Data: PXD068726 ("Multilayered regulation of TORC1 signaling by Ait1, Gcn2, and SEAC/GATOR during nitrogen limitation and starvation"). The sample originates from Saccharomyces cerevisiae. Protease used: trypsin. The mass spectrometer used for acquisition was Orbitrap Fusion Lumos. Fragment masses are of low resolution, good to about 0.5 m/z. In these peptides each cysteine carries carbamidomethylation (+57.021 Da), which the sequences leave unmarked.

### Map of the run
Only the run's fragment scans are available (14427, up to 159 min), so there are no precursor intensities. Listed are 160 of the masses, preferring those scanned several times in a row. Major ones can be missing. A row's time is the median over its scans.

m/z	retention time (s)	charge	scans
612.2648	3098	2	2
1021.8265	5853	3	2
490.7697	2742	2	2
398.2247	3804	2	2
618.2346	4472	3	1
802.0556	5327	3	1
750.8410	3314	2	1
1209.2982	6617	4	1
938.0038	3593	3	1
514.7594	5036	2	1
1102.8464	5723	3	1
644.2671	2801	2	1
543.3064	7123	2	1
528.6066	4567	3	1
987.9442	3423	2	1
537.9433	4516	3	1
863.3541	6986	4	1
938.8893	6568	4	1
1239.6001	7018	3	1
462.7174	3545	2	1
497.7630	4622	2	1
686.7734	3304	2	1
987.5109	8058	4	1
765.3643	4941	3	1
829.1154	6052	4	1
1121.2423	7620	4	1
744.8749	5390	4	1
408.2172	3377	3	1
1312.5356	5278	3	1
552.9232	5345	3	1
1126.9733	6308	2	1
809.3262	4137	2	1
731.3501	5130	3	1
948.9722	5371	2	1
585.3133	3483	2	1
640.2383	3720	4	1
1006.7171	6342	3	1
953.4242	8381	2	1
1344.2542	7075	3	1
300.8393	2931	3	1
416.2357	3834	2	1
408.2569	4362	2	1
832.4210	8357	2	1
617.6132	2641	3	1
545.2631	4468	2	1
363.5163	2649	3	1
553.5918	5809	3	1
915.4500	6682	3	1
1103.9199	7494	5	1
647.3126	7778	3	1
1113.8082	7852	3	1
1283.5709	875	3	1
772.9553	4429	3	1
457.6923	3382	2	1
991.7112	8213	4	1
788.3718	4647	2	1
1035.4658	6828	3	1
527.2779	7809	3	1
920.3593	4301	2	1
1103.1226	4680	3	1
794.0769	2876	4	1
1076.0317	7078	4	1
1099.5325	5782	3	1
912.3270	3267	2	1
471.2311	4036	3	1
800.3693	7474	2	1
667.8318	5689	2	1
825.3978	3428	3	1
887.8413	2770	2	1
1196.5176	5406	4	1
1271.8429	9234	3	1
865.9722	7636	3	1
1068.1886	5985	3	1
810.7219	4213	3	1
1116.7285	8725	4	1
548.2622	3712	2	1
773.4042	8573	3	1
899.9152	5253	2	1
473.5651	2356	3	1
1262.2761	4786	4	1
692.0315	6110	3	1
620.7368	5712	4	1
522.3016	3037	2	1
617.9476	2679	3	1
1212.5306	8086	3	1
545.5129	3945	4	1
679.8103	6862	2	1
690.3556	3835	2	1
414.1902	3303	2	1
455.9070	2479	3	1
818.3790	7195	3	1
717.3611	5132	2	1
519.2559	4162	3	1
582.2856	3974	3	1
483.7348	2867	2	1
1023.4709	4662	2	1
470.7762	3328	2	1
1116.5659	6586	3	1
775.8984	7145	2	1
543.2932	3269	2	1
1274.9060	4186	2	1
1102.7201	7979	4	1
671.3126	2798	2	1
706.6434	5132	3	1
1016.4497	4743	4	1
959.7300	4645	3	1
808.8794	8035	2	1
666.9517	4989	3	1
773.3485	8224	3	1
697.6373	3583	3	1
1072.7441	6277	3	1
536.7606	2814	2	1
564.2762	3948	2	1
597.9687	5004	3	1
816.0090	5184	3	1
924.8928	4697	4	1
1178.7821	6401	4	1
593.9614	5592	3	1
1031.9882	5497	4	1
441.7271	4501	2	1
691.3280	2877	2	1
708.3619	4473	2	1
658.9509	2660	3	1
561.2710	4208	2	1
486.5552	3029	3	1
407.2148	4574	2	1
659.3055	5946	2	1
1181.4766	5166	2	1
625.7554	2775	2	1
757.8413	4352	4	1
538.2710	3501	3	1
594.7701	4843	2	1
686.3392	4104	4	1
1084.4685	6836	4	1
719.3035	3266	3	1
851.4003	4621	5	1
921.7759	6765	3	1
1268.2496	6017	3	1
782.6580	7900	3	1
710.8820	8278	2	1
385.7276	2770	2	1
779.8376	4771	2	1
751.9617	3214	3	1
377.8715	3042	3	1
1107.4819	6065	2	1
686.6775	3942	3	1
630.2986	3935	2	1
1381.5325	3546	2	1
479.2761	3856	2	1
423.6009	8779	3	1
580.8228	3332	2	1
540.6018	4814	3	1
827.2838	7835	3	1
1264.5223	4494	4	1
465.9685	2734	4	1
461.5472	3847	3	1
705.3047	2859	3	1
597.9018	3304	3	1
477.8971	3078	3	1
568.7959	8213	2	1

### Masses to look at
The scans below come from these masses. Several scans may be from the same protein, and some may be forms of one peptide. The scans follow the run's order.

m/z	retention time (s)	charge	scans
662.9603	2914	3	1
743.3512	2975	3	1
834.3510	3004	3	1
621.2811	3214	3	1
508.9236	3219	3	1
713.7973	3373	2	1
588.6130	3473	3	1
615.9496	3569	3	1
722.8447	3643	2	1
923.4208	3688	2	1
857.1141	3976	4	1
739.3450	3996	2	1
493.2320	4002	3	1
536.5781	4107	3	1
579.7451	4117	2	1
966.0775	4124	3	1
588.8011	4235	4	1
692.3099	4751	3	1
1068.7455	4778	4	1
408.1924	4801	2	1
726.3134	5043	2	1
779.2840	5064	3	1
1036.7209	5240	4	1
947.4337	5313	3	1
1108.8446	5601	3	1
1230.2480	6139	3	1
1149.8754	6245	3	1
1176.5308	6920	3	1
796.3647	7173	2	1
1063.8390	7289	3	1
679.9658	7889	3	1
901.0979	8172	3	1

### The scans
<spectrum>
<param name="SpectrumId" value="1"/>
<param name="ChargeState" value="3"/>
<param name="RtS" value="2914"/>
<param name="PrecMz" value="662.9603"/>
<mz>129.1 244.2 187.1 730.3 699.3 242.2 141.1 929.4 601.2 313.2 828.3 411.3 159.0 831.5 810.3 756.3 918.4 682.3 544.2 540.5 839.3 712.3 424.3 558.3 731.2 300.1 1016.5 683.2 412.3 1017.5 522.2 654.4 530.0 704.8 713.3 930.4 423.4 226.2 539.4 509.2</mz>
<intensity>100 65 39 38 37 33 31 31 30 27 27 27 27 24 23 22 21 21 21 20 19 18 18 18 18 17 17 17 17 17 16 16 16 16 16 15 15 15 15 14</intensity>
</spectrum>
First choice: GEIKPSSGTNSTECQS(+79.97)PK, 0.99
Source protein: 5'-3' exoribonuclease 1 (XRN1, P22147)
Marked peaks: 129.1 (y1-18); 244.2 (y2); 187.1 (b2); 730.3 (y6-98); 699.3 (y5); 929.4 (y7); 601.2 (y16^3 or y5-98); 313.2 (y3-98); 828.3 (y6); 411.3 (y3 or b4-17); 159.0 (a2); 831.5 (y7-98); 810.3 (y6-18); 756.3 (b8); 918.4 (y8-98); 682.3 (b7-17 or y5-17); 731.2 (y6-98 isotope); 300.1 (b3); 1016.5 (y8); 522.2 (y4-17); 530.0 (b11^2); 930.4 (y7 isotope); 226.2 (y2-18)

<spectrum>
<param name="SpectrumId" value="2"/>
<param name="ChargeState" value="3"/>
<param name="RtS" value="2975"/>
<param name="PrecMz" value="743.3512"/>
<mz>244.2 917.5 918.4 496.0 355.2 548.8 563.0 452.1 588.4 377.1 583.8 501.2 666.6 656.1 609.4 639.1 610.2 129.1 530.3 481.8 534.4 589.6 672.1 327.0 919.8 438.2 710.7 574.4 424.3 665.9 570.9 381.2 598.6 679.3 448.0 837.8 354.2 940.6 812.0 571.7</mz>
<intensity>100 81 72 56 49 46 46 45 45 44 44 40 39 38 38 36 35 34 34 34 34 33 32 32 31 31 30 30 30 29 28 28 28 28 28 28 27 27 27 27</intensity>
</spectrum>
First choice: KRSNPTS(+79.97)ASSSQSELSEQPK, 0.45; else KRSNPT(+79.97)SASSSQSELSEQPK, 0.20; else KRSNPTSAS(+79.97)SSQSELSEQPK, 0.05; else KRS(+79.97)NPTSASSSQSELSEQPK, 0.05
Positional isomers that this scan does not fully resolve.
Source protein: 6-phosphofructo-2-kinase 1 (PFK26, P40433)
Marked peaks (best match): 244.2 (y2); 917.5 (y8); 355.2 (b3-17 or y3-17); 548.8 (b10^2); 588.4 (y5); 501.2 (y4); 656.1 (b12^2); 610.2 (y11^2); 438.2 (b12^3); 710.7 (prec-98^3); 354.2 (b3-18 or y3-18); 812.0 (b15-18^2)

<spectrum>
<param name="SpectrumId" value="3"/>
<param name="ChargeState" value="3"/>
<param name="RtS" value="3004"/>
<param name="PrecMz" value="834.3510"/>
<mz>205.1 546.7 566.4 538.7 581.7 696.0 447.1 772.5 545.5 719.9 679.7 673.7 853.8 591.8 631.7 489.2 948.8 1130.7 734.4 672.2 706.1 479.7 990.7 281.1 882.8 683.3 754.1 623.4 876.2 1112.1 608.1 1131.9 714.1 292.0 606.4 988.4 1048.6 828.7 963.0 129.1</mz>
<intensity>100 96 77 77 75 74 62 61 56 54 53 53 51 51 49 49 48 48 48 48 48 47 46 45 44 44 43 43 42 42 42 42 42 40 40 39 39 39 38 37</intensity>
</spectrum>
First choice: M(+15.99)GSTSATS(+79.97)KENT(+79.97)PEQDDVATKK, 0.30; else M(+15.99)GSTS(+79.97)ATSKENT(+79.97)PEQDDVATKK, 0.10; else M(+15.99)GSTSAT(+79.97)SKENT(+79.97)PEQDDVATKK, 0.10; else M(+15.99)GST(+79.97)SATSKENT(+79.97)PEQDDVATKK, 0.05
Positional isomers that this scan does not fully resolve.
Source protein: DNA topoisomerase 2 (TOP2, P06786), if the peptide is right
Marked peaks (best match): 205.1 (b2); 546.7 (y5 or b11-98^2); 538.7 (b10^2); 447.1 (y4); 1130.7 (y10); 1131.9 (y10 isotope); 292.0 (b3); 828.7 (prec-18^3); 129.1 (y1-18)

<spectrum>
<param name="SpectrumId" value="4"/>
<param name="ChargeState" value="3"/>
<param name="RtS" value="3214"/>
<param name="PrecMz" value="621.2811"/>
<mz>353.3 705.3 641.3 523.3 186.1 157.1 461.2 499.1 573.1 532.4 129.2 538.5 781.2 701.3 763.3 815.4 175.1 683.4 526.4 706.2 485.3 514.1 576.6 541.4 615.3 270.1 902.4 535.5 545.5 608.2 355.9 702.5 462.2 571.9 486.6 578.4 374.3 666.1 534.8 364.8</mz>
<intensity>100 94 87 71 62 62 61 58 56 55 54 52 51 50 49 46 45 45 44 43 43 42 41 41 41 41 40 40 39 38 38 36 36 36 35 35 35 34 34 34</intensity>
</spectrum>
First choice: RLSTSSS(+79.97)PSSSPM(+15.99)SAQR, 0.45; else RLSTSS(+79.97)SPSSSPM(+15.99)SAQR, 0.15; else RLS(+79.97)TSSSPSSSPM(+15.99)SAQR, 0.10; else RLSTS(+79.97)SSPSSSPM(+15.99)SAQR, 0.10
Positional isomers that this scan does not fully resolve.
Source protein: Protein phosphatase type 2A regulatory subunit RTS3 (RTS3, P53289)
Marked peaks (best match): 705.3 (y6); 157.1 (y1-18); 461.2 (y4); 532.4 (y10^2); 129.2 (a1); 701.3 (b13^2 or b7-98); 175.1 (y1); 706.2 (y6 isotope); 270.1 (b2); 608.2 (y5); 374.3 (y3)

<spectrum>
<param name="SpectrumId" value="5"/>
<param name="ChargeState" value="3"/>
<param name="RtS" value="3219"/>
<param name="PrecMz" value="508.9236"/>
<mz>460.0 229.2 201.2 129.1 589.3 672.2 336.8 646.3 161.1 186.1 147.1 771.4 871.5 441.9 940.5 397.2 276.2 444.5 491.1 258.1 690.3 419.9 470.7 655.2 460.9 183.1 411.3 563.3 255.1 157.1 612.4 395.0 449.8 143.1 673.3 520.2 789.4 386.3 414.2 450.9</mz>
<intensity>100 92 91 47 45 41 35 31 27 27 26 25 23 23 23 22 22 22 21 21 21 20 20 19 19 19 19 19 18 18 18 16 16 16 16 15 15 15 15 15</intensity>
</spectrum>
First choice: STIGKS(+79.97)PQGNGALSK, 0.85
Source protein: Probable serine/threonine-protein kinase RTK1 (RTK1, Q12100)
Marked peaks: 460.0 (b9-18^2); 129.1 (y1-18); 589.3 (y6); 646.3 (y7 or b13^2); 161.1 (a2); 147.1 (y1); 871.5 (y9); 940.5 (y10-98); 690.3 (b14^2); 419.9 (b9-98^2); 470.7 (y10-98^2); 563.3 (y12-98^2); 612.4 (y12^2); 520.2 (y10^2)

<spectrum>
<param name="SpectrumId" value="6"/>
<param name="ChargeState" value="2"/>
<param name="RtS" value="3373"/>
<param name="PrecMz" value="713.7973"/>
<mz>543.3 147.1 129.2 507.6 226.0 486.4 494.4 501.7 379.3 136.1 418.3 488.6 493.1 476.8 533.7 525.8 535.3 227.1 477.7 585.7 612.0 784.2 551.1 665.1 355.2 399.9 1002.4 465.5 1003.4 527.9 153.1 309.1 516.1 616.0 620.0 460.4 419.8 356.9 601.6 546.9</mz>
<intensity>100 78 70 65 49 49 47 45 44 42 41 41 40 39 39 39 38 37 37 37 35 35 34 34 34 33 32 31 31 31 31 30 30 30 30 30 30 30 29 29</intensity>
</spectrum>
First choice: ENT(+79.97)PEQDDVATK, 0.90
Source protein: DNA topoisomerase 2 (TOP2, P06786)
Marked peaks: 147.1 (y1); 129.2 (y1-18); 226.0 (b2-18); 501.7 (y9^2); 418.3 (y4); 665.1 (prec-98^2); 1002.4 (y9)

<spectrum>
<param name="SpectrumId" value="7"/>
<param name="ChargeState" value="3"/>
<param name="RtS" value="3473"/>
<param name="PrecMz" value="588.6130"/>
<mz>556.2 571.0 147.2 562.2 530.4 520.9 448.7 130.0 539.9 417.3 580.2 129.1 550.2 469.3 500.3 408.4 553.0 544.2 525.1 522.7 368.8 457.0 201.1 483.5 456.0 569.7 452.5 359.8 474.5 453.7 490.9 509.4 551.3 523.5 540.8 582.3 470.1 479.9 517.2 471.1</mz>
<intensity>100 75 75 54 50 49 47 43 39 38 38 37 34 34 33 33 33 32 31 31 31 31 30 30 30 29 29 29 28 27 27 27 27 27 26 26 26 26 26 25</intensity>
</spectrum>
First choice: RRSSNY(+79.97)SLDGSNSLK, 0.35; else RRSSNYS(+79.97)LDGSNSLK, 0.30; else RRSSNYSLDGS(+79.97)NSLK, 0.10; else RRSS(+79.97)NYSLDGSNSLK, 0.05
Positional isomers that this scan does not fully resolve.
Source protein: Protein phosphatase type 2A regulatory subunit RTS3 (RTS3, P53289), if the peptide is right
Marked peaks (best match): 147.2 (y1); 417.3 (y8^2); 580.2 (b9^2); 129.1 (a1 or y1-18); 522.7 (b8^2); 582.3 (y10^2)

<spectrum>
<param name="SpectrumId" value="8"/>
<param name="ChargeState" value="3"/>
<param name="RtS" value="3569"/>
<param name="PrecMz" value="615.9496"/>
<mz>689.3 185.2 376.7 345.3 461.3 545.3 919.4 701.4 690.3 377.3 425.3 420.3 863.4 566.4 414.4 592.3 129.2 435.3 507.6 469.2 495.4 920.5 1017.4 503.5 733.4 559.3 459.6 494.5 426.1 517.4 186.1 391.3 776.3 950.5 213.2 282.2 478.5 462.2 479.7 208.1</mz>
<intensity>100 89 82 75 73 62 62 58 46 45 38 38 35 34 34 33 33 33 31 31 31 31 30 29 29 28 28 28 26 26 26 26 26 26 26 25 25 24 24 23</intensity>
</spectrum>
First choice: RLSTSSS(+79.97)PSSSPMSAQR, 0.60; else RLSTSS(+79.97)SPSSSPMSAQR, 0.25
Positional isomers that this scan does not fully resolve.
Source protein: Protein phosphatase type 2A regulatory subunit RTS3 (RTS3, P53289)
Marked peaks (best match): 689.3 (y6); 345.3 (y6^2); 461.3 (y4); 545.3 (b5); 701.4 (b7-98); 690.3 (y6 isotope); 863.4 (y8); 592.3 (y5); 129.2 (a1); 517.4 (a5); 776.3 (y7); 950.5 (y9); 462.2 (y4 isotope)

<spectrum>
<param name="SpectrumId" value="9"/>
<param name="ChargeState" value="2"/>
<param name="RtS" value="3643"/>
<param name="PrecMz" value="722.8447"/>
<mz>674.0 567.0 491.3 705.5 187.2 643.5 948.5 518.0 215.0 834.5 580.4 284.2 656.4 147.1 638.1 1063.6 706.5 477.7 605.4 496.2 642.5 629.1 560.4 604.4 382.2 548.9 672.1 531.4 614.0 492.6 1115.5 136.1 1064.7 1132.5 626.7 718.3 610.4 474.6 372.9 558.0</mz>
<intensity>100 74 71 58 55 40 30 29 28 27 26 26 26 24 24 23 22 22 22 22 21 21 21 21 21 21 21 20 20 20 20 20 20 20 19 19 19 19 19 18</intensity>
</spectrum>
First choice: TLS(+79.97)DNETITSRK, 0.99
Source protein: Arrestin-related trafficking adapter 3 (ALY2, P47029)
Marked peaks: 674.0 (prec-98^2); 567.0 (y10-98^2); 491.3 (y4); 705.5 (y6); 187.2 (a2); 948.5 (y8); 215.0 (b2); 834.5 (y7); 284.2 (b3-98); 147.1 (y1); 1063.6 (y9); 706.5 (y6 isotope); 604.4 (y5); 382.2 (b3); 1064.7 (y9 isotope); 1132.5 (y10-98)

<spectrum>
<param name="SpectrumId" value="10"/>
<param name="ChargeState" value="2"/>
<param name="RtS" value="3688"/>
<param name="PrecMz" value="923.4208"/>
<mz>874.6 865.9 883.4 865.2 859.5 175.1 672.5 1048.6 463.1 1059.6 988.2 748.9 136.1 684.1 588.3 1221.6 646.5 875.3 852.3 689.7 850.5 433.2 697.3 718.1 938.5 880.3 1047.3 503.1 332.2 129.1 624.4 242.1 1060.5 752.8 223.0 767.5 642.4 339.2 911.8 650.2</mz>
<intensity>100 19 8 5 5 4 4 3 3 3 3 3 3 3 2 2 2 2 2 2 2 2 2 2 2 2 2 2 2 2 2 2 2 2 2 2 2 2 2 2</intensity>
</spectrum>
First choice: RLS(+79.97)TSSSPSSSPMSAQR, 0.30; else RLSTS(+79.97)SSPSSSPMSAQR, 0.20; else RLSTSSS(+79.97)PSSSPMSAQR, 0.15; else RLST(+79.97)SSSPSSSPMSAQR, 0.10
Positional isomers that this scan does not fully resolve.
Source protein: Protein phosphatase type 2A regulatory subunit RTS3 (RTS3, P53289), if the peptide is right
Marked peaks (best match): 874.6 (prec-98^2); 175.1 (y1); 1059.6 (b11-98); 1221.6 (y12); 129.1 (a1); 242.1 (a2); 1060.5 (b11-98 isotope); 339.2 (b3-98)

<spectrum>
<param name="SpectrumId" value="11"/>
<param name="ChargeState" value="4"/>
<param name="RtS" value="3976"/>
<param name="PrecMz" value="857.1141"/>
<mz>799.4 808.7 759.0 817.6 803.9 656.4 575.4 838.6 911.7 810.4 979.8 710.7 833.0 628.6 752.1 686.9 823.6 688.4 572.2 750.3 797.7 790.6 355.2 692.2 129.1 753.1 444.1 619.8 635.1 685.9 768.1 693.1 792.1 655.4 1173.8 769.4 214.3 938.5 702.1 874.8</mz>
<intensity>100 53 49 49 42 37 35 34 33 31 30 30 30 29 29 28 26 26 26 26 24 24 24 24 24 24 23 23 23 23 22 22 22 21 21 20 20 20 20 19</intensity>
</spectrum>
First choice: EDERS(+79.97)AGDDNLSGHS(+79.97)VPSSGSAQATTHQTAPR, 0.20; else EDERSAGDDNLS(+79.97)GHS(+79.97)VPSSGSAQATTHQTAPR, 0.15; else EDERS(+79.97)AGDDNLS(+79.97)GHSVPSSGSAQATTHQTAPR, 0.10; else EDERS(+79.97)AGDDNLSGHSVPSS(+79.97)GSAQATTHQTAPR, 0.05
Positional isomers that this scan does not fully resolve.
Source protein: Protein MEH1 (MEH1, Q02205), if the peptide is right
Marked peaks (best match): 799.4 (y16^2); 911.7 (y8); 810.4 (y7); 572.2 (y5); 750.3 (b6-18 or y15^2); 355.2 (y6^2); 444.1 (y4); 768.1 (b6); 1173.8 (b23-98^2)

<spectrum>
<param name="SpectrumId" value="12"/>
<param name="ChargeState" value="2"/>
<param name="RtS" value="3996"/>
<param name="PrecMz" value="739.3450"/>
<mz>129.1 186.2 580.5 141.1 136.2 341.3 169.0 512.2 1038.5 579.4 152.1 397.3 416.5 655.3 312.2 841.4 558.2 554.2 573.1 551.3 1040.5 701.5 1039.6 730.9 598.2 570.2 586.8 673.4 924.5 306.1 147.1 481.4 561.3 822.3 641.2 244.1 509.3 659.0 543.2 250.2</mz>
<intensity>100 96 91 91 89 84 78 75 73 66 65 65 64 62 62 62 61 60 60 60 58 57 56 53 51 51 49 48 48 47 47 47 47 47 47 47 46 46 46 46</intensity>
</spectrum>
First choice: ANSS(+79.97)PTTNIDHLK, 0.85; else ANS(+79.97)SPTTNIDHLK, 0.10
Positional isomers that this scan does not fully resolve.
Source protein: Vacuolar protein sorting-associated protein 27 (VPS27, P40343)
Marked peaks (best match): 129.1 (y1-18); 186.2 (b2); 169.0 (b2-17); 512.2 (y4); 1038.5 (y9); 397.3 (y3); 1039.6 (y9 isotope); 147.1 (y1)

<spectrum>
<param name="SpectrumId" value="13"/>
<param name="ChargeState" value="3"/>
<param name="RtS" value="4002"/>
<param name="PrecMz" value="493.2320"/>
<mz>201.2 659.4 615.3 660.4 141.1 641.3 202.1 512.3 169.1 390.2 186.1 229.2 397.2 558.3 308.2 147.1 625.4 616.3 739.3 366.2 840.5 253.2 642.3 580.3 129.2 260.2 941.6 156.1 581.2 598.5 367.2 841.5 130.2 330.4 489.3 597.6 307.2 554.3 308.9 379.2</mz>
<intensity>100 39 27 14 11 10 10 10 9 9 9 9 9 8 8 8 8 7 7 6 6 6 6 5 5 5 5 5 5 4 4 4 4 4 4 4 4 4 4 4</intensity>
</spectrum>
The same neutral mass as scan 12, at another charge and at about the same time. The peaks in common include that scan's b2, y1, y3 and y4.
First choice: ANSS(+79.97)PTTNIDHLK, 0.90; else ANS(+79.97)SPTTNIDHLK, 0.05
Positional isomers that this scan does not fully resolve.
Source protein: Vacuolar protein sorting-associated protein 27 (VPS27, P40343)
Marked peaks (best match): 641.3 (b7-98); 512.3 (y4); 169.1 (b2-17); 186.1 (b2); 397.2 (y3); 147.1 (y1); 625.4 (y5); 739.3 (b7); 840.5 (y7); 129.2 (y1-18); 260.2 (y2); 941.6 (y8); 841.5 (y7 isotope); 554.3 (y10-98^2); 379.2 (y3-18)

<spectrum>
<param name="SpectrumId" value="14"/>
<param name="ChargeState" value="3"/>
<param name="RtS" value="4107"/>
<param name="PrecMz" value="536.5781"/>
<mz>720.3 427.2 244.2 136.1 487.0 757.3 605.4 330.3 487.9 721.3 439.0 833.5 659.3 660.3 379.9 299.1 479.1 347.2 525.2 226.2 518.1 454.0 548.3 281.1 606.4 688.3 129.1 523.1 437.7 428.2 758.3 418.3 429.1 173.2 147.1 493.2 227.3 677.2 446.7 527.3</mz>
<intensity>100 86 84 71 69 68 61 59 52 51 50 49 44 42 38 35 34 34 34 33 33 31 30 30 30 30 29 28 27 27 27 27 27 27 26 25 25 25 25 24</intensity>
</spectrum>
First choice: RSS(+79.97)NYSLDGSNSLK, 0.70; else RS(+79.97)SNYSLDGSNSLK, 0.30
Positional isomers that this scan does not fully resolve.
Source protein: Protein phosphatase type 2A regulatory subunit RTS3 (RTS3, P53289)
Marked peaks (best match): 720.3 (y7); 427.2 (b4-98); 244.2 (b2); 136.1 (imm Y); 757.3 (b6-18); 605.4 (y6); 721.3 (y7 isotope); 833.5 (y8); 347.2 (y3); 525.2 (b4); 226.2 (b2-18); 548.3 (y5); 606.4 (y6 isotope); 688.3 (b5); 129.1 (a1 or y1-18); 428.2 (b4-98 isotope); 147.1 (y1); 493.2 (b8-18^2)

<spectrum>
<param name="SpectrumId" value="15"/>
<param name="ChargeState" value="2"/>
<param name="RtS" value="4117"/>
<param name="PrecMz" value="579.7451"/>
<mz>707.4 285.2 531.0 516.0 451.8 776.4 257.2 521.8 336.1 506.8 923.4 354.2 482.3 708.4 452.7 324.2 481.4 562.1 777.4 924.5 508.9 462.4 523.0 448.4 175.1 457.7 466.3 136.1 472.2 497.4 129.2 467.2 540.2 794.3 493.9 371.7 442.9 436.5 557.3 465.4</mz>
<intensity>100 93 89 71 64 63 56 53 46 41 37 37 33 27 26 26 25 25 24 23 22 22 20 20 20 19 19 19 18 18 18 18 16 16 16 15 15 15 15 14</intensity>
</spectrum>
First choice: HFS(+79.97)PSFSNR, 0.98
Source protein: Protein MSO1 (MSO1, P53604)
Marked peaks: 707.4 (y6); 285.2 (b2); 531.0 (prec-98^2); 776.4 (y7-98); 257.2 (a2); 923.4 (y8-98); 354.2 (b3-98); 708.4 (y6 isotope); 777.4 (y7-98 isotope); 924.5 (y8-98 isotope); 462.4 (y8-98^2); 175.1 (y1)

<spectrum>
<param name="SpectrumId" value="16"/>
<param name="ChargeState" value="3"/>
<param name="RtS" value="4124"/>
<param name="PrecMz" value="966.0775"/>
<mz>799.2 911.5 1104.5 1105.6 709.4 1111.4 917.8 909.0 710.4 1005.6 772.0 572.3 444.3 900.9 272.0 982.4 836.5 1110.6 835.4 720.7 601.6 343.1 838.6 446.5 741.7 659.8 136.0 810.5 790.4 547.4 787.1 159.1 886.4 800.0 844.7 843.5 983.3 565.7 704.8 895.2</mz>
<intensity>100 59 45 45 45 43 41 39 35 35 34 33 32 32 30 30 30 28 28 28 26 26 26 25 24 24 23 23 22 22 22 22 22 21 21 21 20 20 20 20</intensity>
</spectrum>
First choice: SAGDDNLS(+79.97)GHS(+79.97)VPSSGSAQATTHQTAPR, 0.15; else SAGDDNLS(+79.97)GHSVPSS(+79.97)GSAQATTHQTAPR, 0.15; else SAGDDNLS(+79.97)GHSVPS(+79.97)SGSAQATTHQTAPR, 0.15; else SAGDDNLS(+79.97)GHSVPSSGS(+79.97)AQATTHQTAPR, 0.15
Positional isomers that this scan does not fully resolve.
Source protein: Protein MEH1 (MEH1, Q02205), if the peptide is right
Marked peaks (best match): 799.2 (y16^2); 911.5 (y8); 709.4 (y6); 909.0 (b19-98^2); 572.3 (y5); 444.3 (y4); 272.0 (y2); 982.4 (y9); 1110.6 (y10); 601.6 (b12-98^2 or b11^2); 343.1 (y3); 810.5 (y7); 159.1 (b2); 844.7 (b18-98^2); 983.3 (y9 isotope)

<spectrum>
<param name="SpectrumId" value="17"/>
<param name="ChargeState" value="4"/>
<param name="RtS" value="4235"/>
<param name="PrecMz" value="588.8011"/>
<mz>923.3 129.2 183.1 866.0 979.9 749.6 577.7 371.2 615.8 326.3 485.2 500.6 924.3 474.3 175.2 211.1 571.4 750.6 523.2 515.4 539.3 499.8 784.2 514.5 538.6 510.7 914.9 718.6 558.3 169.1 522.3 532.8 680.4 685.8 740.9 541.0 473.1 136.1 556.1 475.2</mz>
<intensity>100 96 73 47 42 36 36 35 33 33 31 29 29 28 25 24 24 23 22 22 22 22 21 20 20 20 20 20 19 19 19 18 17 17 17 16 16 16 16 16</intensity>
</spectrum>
First choice: KAPIDYS(+79.97)PSRPLPNNHNPVR, 0.70; else KAPIDY(+79.97)SPSRPLPNNHNPVR, 0.25
Positional isomers that this scan does not fully resolve.
Source protein: Probable serine/threonine-protein kinase RTK1 (RTK1, Q12100)
Marked peaks (best match): 923.3 (y16-98^2); 183.1 (b2-17); 866.0 (b15^2); 749.6 (y13^2); 577.7 (b15^3 or y15-98^3); 371.2 (y3); 615.8 (y16-98^3); 485.2 (y4); 474.3 (y8^2); 175.2 (y1); 784.2 (y14-98^2); 914.9 (y15^2); 718.6 (y18^3); 136.1 (imm Y)

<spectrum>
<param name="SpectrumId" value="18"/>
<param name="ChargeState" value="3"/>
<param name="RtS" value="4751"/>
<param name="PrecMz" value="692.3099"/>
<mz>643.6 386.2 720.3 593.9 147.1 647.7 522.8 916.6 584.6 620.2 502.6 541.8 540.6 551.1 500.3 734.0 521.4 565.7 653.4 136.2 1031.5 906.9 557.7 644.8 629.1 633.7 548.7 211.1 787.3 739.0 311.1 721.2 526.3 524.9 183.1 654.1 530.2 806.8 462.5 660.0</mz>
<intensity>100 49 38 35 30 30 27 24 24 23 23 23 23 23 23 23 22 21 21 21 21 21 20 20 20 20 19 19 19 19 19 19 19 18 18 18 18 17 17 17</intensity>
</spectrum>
First choice: DRDYS(+79.97)TPEDEEELIRK, 0.60; else DRDYST(+79.97)PEDEEELIRK, 0.15; else DRDY(+79.97)STPEDEEELIRK, 0.10
Positional isomers that this scan does not fully resolve.
Source protein: Vacuolar protein sorting-associated protein 27 (VPS27, P40343)
Marked peaks (best match): 643.6 (b15^3); 720.3 (b6-98); 147.1 (y1); 522.8 (b8^2); 916.6 (y7); 136.2 (imm Y); 1031.5 (y8); 787.3 (y6); 721.2 (b6-98 isotope); 654.1 (y15^3); 660.0 (prec-98^3)

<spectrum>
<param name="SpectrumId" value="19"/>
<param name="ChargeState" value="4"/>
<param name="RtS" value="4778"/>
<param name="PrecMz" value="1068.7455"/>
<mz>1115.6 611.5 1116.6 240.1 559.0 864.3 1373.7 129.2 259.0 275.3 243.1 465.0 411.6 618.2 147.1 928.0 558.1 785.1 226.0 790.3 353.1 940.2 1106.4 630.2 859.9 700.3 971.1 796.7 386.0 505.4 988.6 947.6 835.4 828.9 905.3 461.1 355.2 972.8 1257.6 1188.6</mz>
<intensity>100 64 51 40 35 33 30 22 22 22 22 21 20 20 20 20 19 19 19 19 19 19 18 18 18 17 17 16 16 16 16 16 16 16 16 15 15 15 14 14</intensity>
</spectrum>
First choice: DDEESKGESEVSPQEQNQEQGSEPAAIEEPASQNITEKK, 0.90
Source protein: Protein THO1 (THO1, P40040)
Marked peaks: 1115.6 (y10); 1116.6 (y10 isotope); 1373.7 (y12); 275.3 (y2); 147.1 (y1); 928.0 (y17^2); 1106.4 (b10); 505.4 (y4); 947.6 (y8)

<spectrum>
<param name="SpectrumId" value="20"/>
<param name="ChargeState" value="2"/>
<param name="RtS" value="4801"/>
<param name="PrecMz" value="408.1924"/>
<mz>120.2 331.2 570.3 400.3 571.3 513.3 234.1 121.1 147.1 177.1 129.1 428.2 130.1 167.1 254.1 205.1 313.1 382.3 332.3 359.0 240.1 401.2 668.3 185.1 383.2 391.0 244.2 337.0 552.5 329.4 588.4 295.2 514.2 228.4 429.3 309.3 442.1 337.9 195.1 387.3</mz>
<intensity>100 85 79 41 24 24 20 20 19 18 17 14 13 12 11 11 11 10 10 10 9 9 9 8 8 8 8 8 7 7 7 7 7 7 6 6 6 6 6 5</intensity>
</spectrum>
First choice: FGLS(+79.97)PSK, 0.99
Source protein: Cell division control protein 48 (CDC48, P25694)
Marked peaks: 331.2 (y3); 570.3 (y6-98); 400.3 (y4-98); 513.3 (y5-98); 234.1 (y2); 147.1 (y1); 177.1 (a2); 129.1 (y1-18); 205.1 (b2); 401.2 (y4-98 isotope); 668.3 (y6); 514.2 (y5-98 isotope); 387.3 (b4-98)

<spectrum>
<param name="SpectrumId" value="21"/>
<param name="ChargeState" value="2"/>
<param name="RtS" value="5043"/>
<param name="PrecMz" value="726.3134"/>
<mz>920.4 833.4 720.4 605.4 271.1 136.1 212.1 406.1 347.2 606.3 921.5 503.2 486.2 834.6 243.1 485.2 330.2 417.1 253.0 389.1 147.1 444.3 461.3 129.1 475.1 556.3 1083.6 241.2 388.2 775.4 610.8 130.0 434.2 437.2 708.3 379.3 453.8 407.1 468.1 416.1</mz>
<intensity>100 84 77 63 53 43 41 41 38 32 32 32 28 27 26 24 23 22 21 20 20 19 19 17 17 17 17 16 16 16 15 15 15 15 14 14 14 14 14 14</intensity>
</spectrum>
First choice: SS(+79.97)NYSLDGSNSLK, 0.60; else S(+79.97)SNYSLDGSNSLK, 0.40
Positional isomers that this scan does not fully resolve.
Source protein: Protein phosphatase type 2A regulatory subunit RTS3 (RTS3, P53289)
Marked peaks (best match): 920.4 (y9); 833.4 (y8); 720.4 (y7); 605.4 (y6); 271.1 (b3-98); 136.1 (imm Y); 347.2 (y3); 606.3 (y6 isotope); 921.5 (y9 isotope); 834.6 (y8 isotope); 243.1 (y2-17); 330.2 (y3-17); 147.1 (y1); 444.3 (y4-17); 461.3 (y4); 129.1 (y1-18); 1083.6 (y10); 434.2 (b4-98)

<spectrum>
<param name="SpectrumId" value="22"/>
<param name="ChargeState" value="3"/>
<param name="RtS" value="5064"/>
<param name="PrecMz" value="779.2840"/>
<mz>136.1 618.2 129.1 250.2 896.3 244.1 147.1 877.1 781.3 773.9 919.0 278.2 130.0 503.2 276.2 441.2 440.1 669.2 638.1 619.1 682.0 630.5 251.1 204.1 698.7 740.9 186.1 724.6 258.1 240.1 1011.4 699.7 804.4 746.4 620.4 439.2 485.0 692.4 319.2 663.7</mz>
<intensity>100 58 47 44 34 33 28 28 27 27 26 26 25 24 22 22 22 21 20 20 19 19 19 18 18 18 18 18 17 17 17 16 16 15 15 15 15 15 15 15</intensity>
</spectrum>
First choice: NYYNNVETNDDDYDS(+79.97)DDGK, 0.99
Source protein: SIT4-associating protein SAP190 (SAP190, P36123)
Marked peaks: 136.1 (imm Y); 618.2 (y6-98); 129.1 (y1-18); 250.2 (a2); 896.3 (y8-98); 147.1 (y1); 781.3 (y7-98); 278.2 (b2); 503.2 (y5-98); 441.2 (b3); 669.2 (b5); 619.1 (y6-98 isotope); 204.1 (y2); 186.1 (y2-18); 319.2 (y3)

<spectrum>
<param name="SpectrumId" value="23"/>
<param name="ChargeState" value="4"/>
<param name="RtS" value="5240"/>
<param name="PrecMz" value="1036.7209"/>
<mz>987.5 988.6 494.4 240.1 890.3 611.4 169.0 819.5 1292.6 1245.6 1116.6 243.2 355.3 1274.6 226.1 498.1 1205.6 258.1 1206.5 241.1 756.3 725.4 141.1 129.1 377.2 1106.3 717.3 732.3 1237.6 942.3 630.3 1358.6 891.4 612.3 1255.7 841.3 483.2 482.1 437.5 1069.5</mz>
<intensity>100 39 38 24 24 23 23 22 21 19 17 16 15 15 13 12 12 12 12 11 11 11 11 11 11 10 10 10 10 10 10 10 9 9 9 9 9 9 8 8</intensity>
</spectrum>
Relative to scan 19, this peptide measures about 128.10 Da lighter. The peaks in common include that scan's b10. Shifted by that mass: scan 19's y4 to 377.2 (y3 here), y8 to 819.5 (y7 here), y10 to 987.5 (y9 here), y12 to 1245.6 (y11 here).
First choice: DDEESKGESEVSPQEQNQEQGSEPAAIEEPASQNITEK, 0.90
Source protein: Protein THO1 (THO1, P40040)
Marked peaks: 987.5 (y9); 988.6 (y9 isotope); 494.4 (y9^2); 890.3 (b8); 819.5 (y7); 1292.6 (b12); 1245.6 (y11); 1116.6 (y10); 1205.6 (b11); 258.1 (y2-18); 1206.5 (b11 isotope); 129.1 (y1-18); 377.2 (y3); 1106.3 (b10); 732.3 (y6); 891.4 (b8 isotope)

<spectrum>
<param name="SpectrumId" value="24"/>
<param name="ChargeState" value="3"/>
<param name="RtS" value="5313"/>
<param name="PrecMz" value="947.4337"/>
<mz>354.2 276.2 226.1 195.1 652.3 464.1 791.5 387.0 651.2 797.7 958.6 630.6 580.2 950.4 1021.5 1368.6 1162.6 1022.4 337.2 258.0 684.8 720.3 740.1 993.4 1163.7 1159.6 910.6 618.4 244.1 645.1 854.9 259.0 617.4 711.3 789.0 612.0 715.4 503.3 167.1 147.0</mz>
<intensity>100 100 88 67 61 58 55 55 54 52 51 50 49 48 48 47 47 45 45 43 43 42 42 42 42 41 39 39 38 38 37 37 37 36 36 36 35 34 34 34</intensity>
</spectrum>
First choice: QM(+15.99)QPQQPS(+79.97)PQPQPIHSVDLSDEEK selected as M+1, 0.85
Source protein: Vacuolar protein sorting-associated protein 27 (VPS27, P40343)
Marked peaks: 276.2 (y2 or b2); 797.7 (y14^2); 1021.5 (y9); 1368.6 (y12); 684.8 (y12^2); 720.3 (y6); 993.4 (y17^2); 147.0 (y1)

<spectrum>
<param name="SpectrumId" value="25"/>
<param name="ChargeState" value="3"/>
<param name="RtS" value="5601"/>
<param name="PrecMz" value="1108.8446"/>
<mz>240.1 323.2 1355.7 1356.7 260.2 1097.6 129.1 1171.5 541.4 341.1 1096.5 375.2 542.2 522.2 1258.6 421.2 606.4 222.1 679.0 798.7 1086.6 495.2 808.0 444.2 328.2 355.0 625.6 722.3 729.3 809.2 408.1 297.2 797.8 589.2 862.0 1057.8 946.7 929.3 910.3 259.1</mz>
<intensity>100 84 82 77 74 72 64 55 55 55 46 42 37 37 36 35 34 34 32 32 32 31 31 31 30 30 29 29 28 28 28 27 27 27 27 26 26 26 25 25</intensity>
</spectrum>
First choice: EKT(+79.97)PSVSETKTEEEENAPSSTSSSSIFDIK, 0.45; else EKTPSVSET(+79.97)KTEEEENAPSSTSSSSIFDIK, 0.20; else EKTPSVSETKT(+79.97)EEEENAPSSTSSSSIFDIK, 0.15; else EKTPSVS(+79.97)ETKTEEEENAPSSTSSSSIFDIK, 0.05
Positional isomers that this scan does not fully resolve.
Source protein: DNA topoisomerase 2 (TOP2, P06786), if the peptide is right
Marked peaks (best match): 240.1 (b2-18); 1355.7 (y13); 1356.7 (y13 isotope); 260.2 (y2); 129.1 (y1-18); 1171.5 (y11); 341.1 (b3-98); 375.2 (y3); 522.2 (y4); 421.2 (b3-18 or b8-98^2); 722.3 (b6 or y6); 910.3 (a8)

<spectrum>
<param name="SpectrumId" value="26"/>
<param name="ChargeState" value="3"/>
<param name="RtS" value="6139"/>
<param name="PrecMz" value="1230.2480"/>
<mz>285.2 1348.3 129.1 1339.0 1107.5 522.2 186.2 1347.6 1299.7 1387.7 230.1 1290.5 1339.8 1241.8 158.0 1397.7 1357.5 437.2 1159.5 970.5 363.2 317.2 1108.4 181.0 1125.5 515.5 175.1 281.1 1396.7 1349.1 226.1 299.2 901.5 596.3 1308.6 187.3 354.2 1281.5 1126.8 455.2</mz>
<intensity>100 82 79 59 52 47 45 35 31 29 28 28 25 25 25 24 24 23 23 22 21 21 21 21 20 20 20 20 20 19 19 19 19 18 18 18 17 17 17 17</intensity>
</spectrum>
First choice: NAVSTKPT(+79.97)PPPAPEASAESGLSSKVHS(+79.97)YTDLAYR, 0.15; else NAVSTKPT(+79.97)PPPAPEASAESGLSS(+79.97)KVHSYTDLAYR, 0.10; else NAVSTKPT(+79.97)PPPAPEASAESGLS(+79.97)SKVHSYTDLAYR, 0.10; else NAVSTKPT(+79.97)PPPAPEASAES(+79.97)GLSSKVHSYTDLAYR, 0.05
Positional isomers that this scan does not fully resolve.
Source protein: ATP-dependent 6-phosphofructokinase subunit beta (PFK2, P16862), if the peptide is right
Marked peaks (best match): 285.2 (b3); 1348.3 (y25-18^2); 1107.5 (y9-98); 522.2 (y4); 186.2 (b2); 1299.7 (y24-18^2); 1241.8 (b12); 158.0 (a2 or y1-17); 1357.5 (y25^2); 970.5 (y8-98); 1108.4 (y9-98 isotope); 175.1 (y1); 1396.7 (y26-18^2); 901.5 (y7); 1308.6 (y24^2); 354.2 (b4-18); 455.2 (b5-18)

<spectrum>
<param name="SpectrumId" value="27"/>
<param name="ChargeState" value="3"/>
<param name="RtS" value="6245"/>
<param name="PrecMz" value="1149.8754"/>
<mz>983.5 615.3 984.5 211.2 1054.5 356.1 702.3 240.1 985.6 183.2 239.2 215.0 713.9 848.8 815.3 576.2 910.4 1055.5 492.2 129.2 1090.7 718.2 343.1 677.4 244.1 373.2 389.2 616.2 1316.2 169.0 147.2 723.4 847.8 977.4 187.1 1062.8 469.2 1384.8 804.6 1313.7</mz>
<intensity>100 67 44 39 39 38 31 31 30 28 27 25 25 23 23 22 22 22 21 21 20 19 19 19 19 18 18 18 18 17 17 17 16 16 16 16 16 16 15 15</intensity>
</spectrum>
First choice: DVQKPS(+79.97)DGPSATASENEQAAASTAAPALSPEEIK, 0.30; else DVQKPSDGPS(+79.97)ATASENEQAAASTAAPALSPEEIK, 0.25; else DVQKPSDGPSATAS(+79.97)ENEQAAASTAAPALSPEEIK, 0.20; else DVQKPSDGPSAT(+79.97)ASENEQAAASTAAPALSPEEIK, 0.15
Positional isomers that this scan does not fully resolve.
Source protein: Protein THO1 (THO1, P40040)
Marked peaks (best match): 983.5 (y9); 615.3 (y5); 984.5 (y9 isotope); 1054.5 (y10); 702.3 (y6); 215.0 (b2); 848.8 (b17-98^2); 815.3 (y7); 1055.5 (y10 isotope); 492.2 (y9^2); 718.2 (b6-17); 343.1 (b3); 389.2 (y3); 616.2 (y5 isotope); 147.2 (y1); 187.1 (a2); 1062.8 (b22-98^2); 1384.8 (y14); 1313.7 (y13)

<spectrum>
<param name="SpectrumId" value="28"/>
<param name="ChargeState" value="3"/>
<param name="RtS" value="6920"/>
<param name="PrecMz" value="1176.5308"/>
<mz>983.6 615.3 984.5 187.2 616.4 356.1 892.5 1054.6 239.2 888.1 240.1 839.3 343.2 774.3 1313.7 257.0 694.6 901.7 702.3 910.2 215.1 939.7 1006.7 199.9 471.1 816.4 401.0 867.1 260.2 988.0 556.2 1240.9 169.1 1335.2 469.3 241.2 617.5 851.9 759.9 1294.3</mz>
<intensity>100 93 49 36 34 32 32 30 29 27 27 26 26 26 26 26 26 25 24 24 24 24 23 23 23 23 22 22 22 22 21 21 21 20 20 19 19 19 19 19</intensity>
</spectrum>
First choice: DVQKPS(+79.97)DGPSATAS(+79.97)ENEQAAASTAAPALSPEEIK, 0.20; else DVQKPSDGPS(+79.97)ATAS(+79.97)ENEQAAASTAAPALSPEEIK, 0.15; else DVQKPS(+79.97)DGPS(+79.97)ATASENEQAAASTAAPALSPEEIK, 0.15; else DVQKPS(+79.97)DGPSAT(+79.97)ASENEQAAASTAAPALSPEEIK, 0.10
Positional isomers that this scan does not fully resolve.
Source protein: Protein THO1 (THO1, P40040), if the peptide is right
Marked peaks (best match): 983.6 (y9); 615.3 (y5); 984.5 (y9 isotope); 187.2 (a2); 616.4 (y5 isotope); 892.5 (y18^2); 1054.6 (y10); 343.2 (b3); 1313.7 (y13); 702.3 (y6 or b14-98^2); 215.1 (b2); 471.1 (b4); 260.2 (y2); 988.0 (b19-98^2)

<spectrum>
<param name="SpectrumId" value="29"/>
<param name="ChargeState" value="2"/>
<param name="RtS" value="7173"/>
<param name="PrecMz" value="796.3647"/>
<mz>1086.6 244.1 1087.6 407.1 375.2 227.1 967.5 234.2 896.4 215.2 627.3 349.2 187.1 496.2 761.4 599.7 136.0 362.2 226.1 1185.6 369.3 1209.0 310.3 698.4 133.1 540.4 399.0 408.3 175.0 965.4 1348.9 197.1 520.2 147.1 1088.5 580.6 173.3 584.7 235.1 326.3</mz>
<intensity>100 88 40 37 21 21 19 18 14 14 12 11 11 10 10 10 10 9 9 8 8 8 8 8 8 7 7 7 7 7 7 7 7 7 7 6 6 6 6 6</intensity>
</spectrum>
First choice: LTLSNS(+79.97)PTAMFDSK, 0.85; else LTLS(+79.97)NSPTAMFDSK, 0.10
Positional isomers that this scan does not fully resolve.
Source protein: Vacuolar protein sorting-associated protein 27 (VPS27, P40343)
Marked peaks (best match): 234.2 (y2); 896.4 (y8); 215.2 (b2); 627.3 (y5); 349.2 (y3); 187.1 (a2); 496.2 (y4); 310.3 (b3-18); 698.4 (y6); 540.4 (y10-98^2); 197.1 (b2-18); 147.1 (y1)

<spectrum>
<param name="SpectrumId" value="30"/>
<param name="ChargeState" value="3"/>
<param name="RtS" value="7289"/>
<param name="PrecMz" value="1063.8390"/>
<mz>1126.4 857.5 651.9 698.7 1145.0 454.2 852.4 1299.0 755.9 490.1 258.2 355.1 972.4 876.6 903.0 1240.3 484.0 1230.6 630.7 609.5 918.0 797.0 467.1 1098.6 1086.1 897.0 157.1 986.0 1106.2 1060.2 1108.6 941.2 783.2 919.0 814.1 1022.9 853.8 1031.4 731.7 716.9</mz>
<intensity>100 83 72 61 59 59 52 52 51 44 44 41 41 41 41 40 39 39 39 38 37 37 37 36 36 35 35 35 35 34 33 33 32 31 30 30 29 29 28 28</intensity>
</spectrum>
First choice: PEQELLIGQEMNTLHAGS(+79.97)STDGINVGNAGR selected as M+1, 0.35; else PEQELLIGQEMNTLHAGSS(+79.97)TDGINVGNAGR selected as M+1, 0.15; else PEQELLIGQEMNTLHAGSST(+79.97)DGINVGNAGR selected as M+1, 0.05
Positional isomers that this scan does not fully resolve.
Source protein: Metal homeostatis protein BSD2 (BSD2, P38356), if the peptide is right
Marked peaks (best match): 857.5 (y9); 355.1 (b3); 972.4 (y10); 903.0 (b16^2); 1240.3 (y24^2); 484.0 (b4); 797.0 (y16^2); 157.1 (y1-18); 1060.2 (b20-98^2); 853.8 (y17^2)

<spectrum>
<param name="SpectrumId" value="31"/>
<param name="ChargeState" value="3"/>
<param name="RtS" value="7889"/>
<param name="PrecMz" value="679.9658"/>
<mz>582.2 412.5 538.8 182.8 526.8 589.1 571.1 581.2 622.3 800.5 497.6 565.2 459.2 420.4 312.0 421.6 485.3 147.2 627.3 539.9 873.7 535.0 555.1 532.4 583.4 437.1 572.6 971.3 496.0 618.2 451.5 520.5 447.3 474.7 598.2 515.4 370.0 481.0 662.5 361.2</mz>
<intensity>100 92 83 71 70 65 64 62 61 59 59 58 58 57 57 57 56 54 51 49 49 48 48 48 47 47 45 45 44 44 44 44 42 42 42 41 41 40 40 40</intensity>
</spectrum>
First choice: no reliable match

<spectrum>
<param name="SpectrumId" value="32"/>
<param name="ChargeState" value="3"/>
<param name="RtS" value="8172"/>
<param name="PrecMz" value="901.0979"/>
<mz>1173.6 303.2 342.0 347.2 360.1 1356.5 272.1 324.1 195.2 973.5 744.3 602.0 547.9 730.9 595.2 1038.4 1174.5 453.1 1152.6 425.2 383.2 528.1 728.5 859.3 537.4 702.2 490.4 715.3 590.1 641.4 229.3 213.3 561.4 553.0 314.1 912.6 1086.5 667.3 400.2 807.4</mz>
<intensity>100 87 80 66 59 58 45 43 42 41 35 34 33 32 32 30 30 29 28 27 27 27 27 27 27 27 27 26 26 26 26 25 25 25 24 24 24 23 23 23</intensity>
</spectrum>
First choice: (+42.01)-STEIEEATNAVNNLSINDSEQQPR, 0.99
Source protein: Conserved protein (SBP1, A6ZSL6)
Marked peaks: 1173.6 (y10); 342.0 (b3-18); 360.1 (b3); 272.1 (y2); 973.5 (y8); 744.3 (y6); 602.0 (b5); 1174.5 (y10 isotope); 383.2 (y3-17); 528.1 (y4); 859.3 (y7); 1086.5 (y9); 400.2 (y3); 807.4 (y14^2)

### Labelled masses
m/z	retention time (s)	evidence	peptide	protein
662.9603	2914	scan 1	GEIKPSSGTNSTECQS(+79.97)PK	XRN1
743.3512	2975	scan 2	KRSNPTS(+79.97)ASSSQSELSEQPK (site uncertain)	PFK26
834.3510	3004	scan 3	M(+15.99)GSTSATS(+79.97)KENT(+79.97)PEQDDVATKK (only a guess)	TOP2, if the peptide is right
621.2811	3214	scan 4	RLSTSSS(+79.97)PSSSPM(+15.99)SAQR (site uncertain)	RTS3
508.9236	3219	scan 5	STIGKS(+79.97)PQGNGALSK	RTK1
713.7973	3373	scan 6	ENT(+79.97)PEQDDVATK	TOP2
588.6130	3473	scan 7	RRSSNY(+79.97)SLDGSNSLK (only a guess)	RTS3, if the peptide is right
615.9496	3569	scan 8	RLSTSSS(+79.97)PSSSPMSAQR (site uncertain)	RTS3
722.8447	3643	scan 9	TLS(+79.97)DNETITSRK	ALY2
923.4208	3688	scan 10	RLS(+79.97)TSSSPSSSPMSAQR (only a guess)	RTS3, if the peptide is right
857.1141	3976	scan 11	EDERS(+79.97)AGDDNLSGHS(+79.97)VPSSGSAQATTHQTAPR (only a guess)	MEH1, if the peptide is right
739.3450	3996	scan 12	ANSS(+79.97)PTTNIDHLK (site uncertain)	VPS27
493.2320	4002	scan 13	ANSS(+79.97)PTTNIDHLK (site uncertain)	VPS27
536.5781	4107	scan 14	RSS(+79.97)NYSLDGSNSLK (site uncertain)	RTS3
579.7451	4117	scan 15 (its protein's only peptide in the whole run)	HFS(+79.97)PSFSNR	MSO1 (rests on one peptide)
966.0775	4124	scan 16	SAGDDNLS(+79.97)GHS(+79.97)VPSSGSAQATTHQTAPR (only a guess)	MEH1, if the peptide is right
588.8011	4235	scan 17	KAPIDYS(+79.97)PSRPLPNNHNPVR (site uncertain)	RTK1
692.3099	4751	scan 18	DRDYS(+79.97)TPEDEEELIRK (site uncertain)	VPS27
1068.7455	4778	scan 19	DDEESKGESEVSPQEQNQEQGSEPAAIEEPASQNITEKK	THO1
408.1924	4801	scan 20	FGLS(+79.97)PSK	CDC48
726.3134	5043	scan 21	SS(+79.97)NYSLDGSNSLK (site uncertain)	RTS3
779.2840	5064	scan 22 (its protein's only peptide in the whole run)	NYYNNVETNDDDYDS(+79.97)DDGK	SAP190 (rests on one peptide)
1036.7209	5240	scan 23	DDEESKGESEVSPQEQNQEQGSEPAAIEEPASQNITEK	THO1
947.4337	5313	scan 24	QM(+15.99)QPQQPS(+79.97)PQPQPIHSVDLSDEEK selected as M+1	VPS27
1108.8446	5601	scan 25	EKT(+79.97)PSVSETKTEEEENAPSSTSSSSIFDIK (only a guess)	TOP2, if the peptide is right
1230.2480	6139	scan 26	NAVSTKPT(+79.97)PPPAPEASAESGLSSKVHS(+79.97)YTDLAYR (only a guess)	PFK2, if the peptide is right
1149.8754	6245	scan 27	DVQKPS(+79.97)DGPSATASENEQAAASTAAPALSPEEIK (site uncertain)	THO1
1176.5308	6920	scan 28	DVQKPS(+79.97)DGPSATAS(+79.97)ENEQAAASTAAPALSPEEIK (only a guess)	THO1, if the peptide is right
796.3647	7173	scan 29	LTLSNS(+79.97)PTAMFDSK (site uncertain)	VPS27
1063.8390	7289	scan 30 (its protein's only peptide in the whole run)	PEQELLIGQEMNTLHAGS(+79.97)STDGINVGNAGR selected as M+1 (only a guess)	BSD2, if the peptide is right (rests on one peptide)
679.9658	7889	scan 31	no label	-
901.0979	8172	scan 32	(+42.01)-STEIEEATNAVNNLSINDSEQQPR	SBP1

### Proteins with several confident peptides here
- Scans 4, 8, 14 and 21: 3 peptides of Protein phosphatase type 2A regulatory subunit RTS3 (RTS3, P53289). These scans cover residues 45-61 and 236-249 of its 263 residues. Scans 7 and 10 may belong here too.
- Scans 5 and 17: 2 peptides of Probable serine/threonine-protein kinase RTK1 (RTK1, Q12100). These scans cover residues 76-90 and 110-129 of its 620 residues.
- Scans 12, 13, 18, 24 and 29: 4 peptides of Vacuolar protein sorting-associated protein 27 (VPS27, P40343). These scans cover residues 152-165, 250-265, 332-355 and 492-504 of its 622 residues.
- Scans 19, 23 and 27: 3 peptides of Protein THO1 (THO1, P40040). These scans cover residues 37-75 and 93-126 of its 218 residues. Scan 28 may belong here too.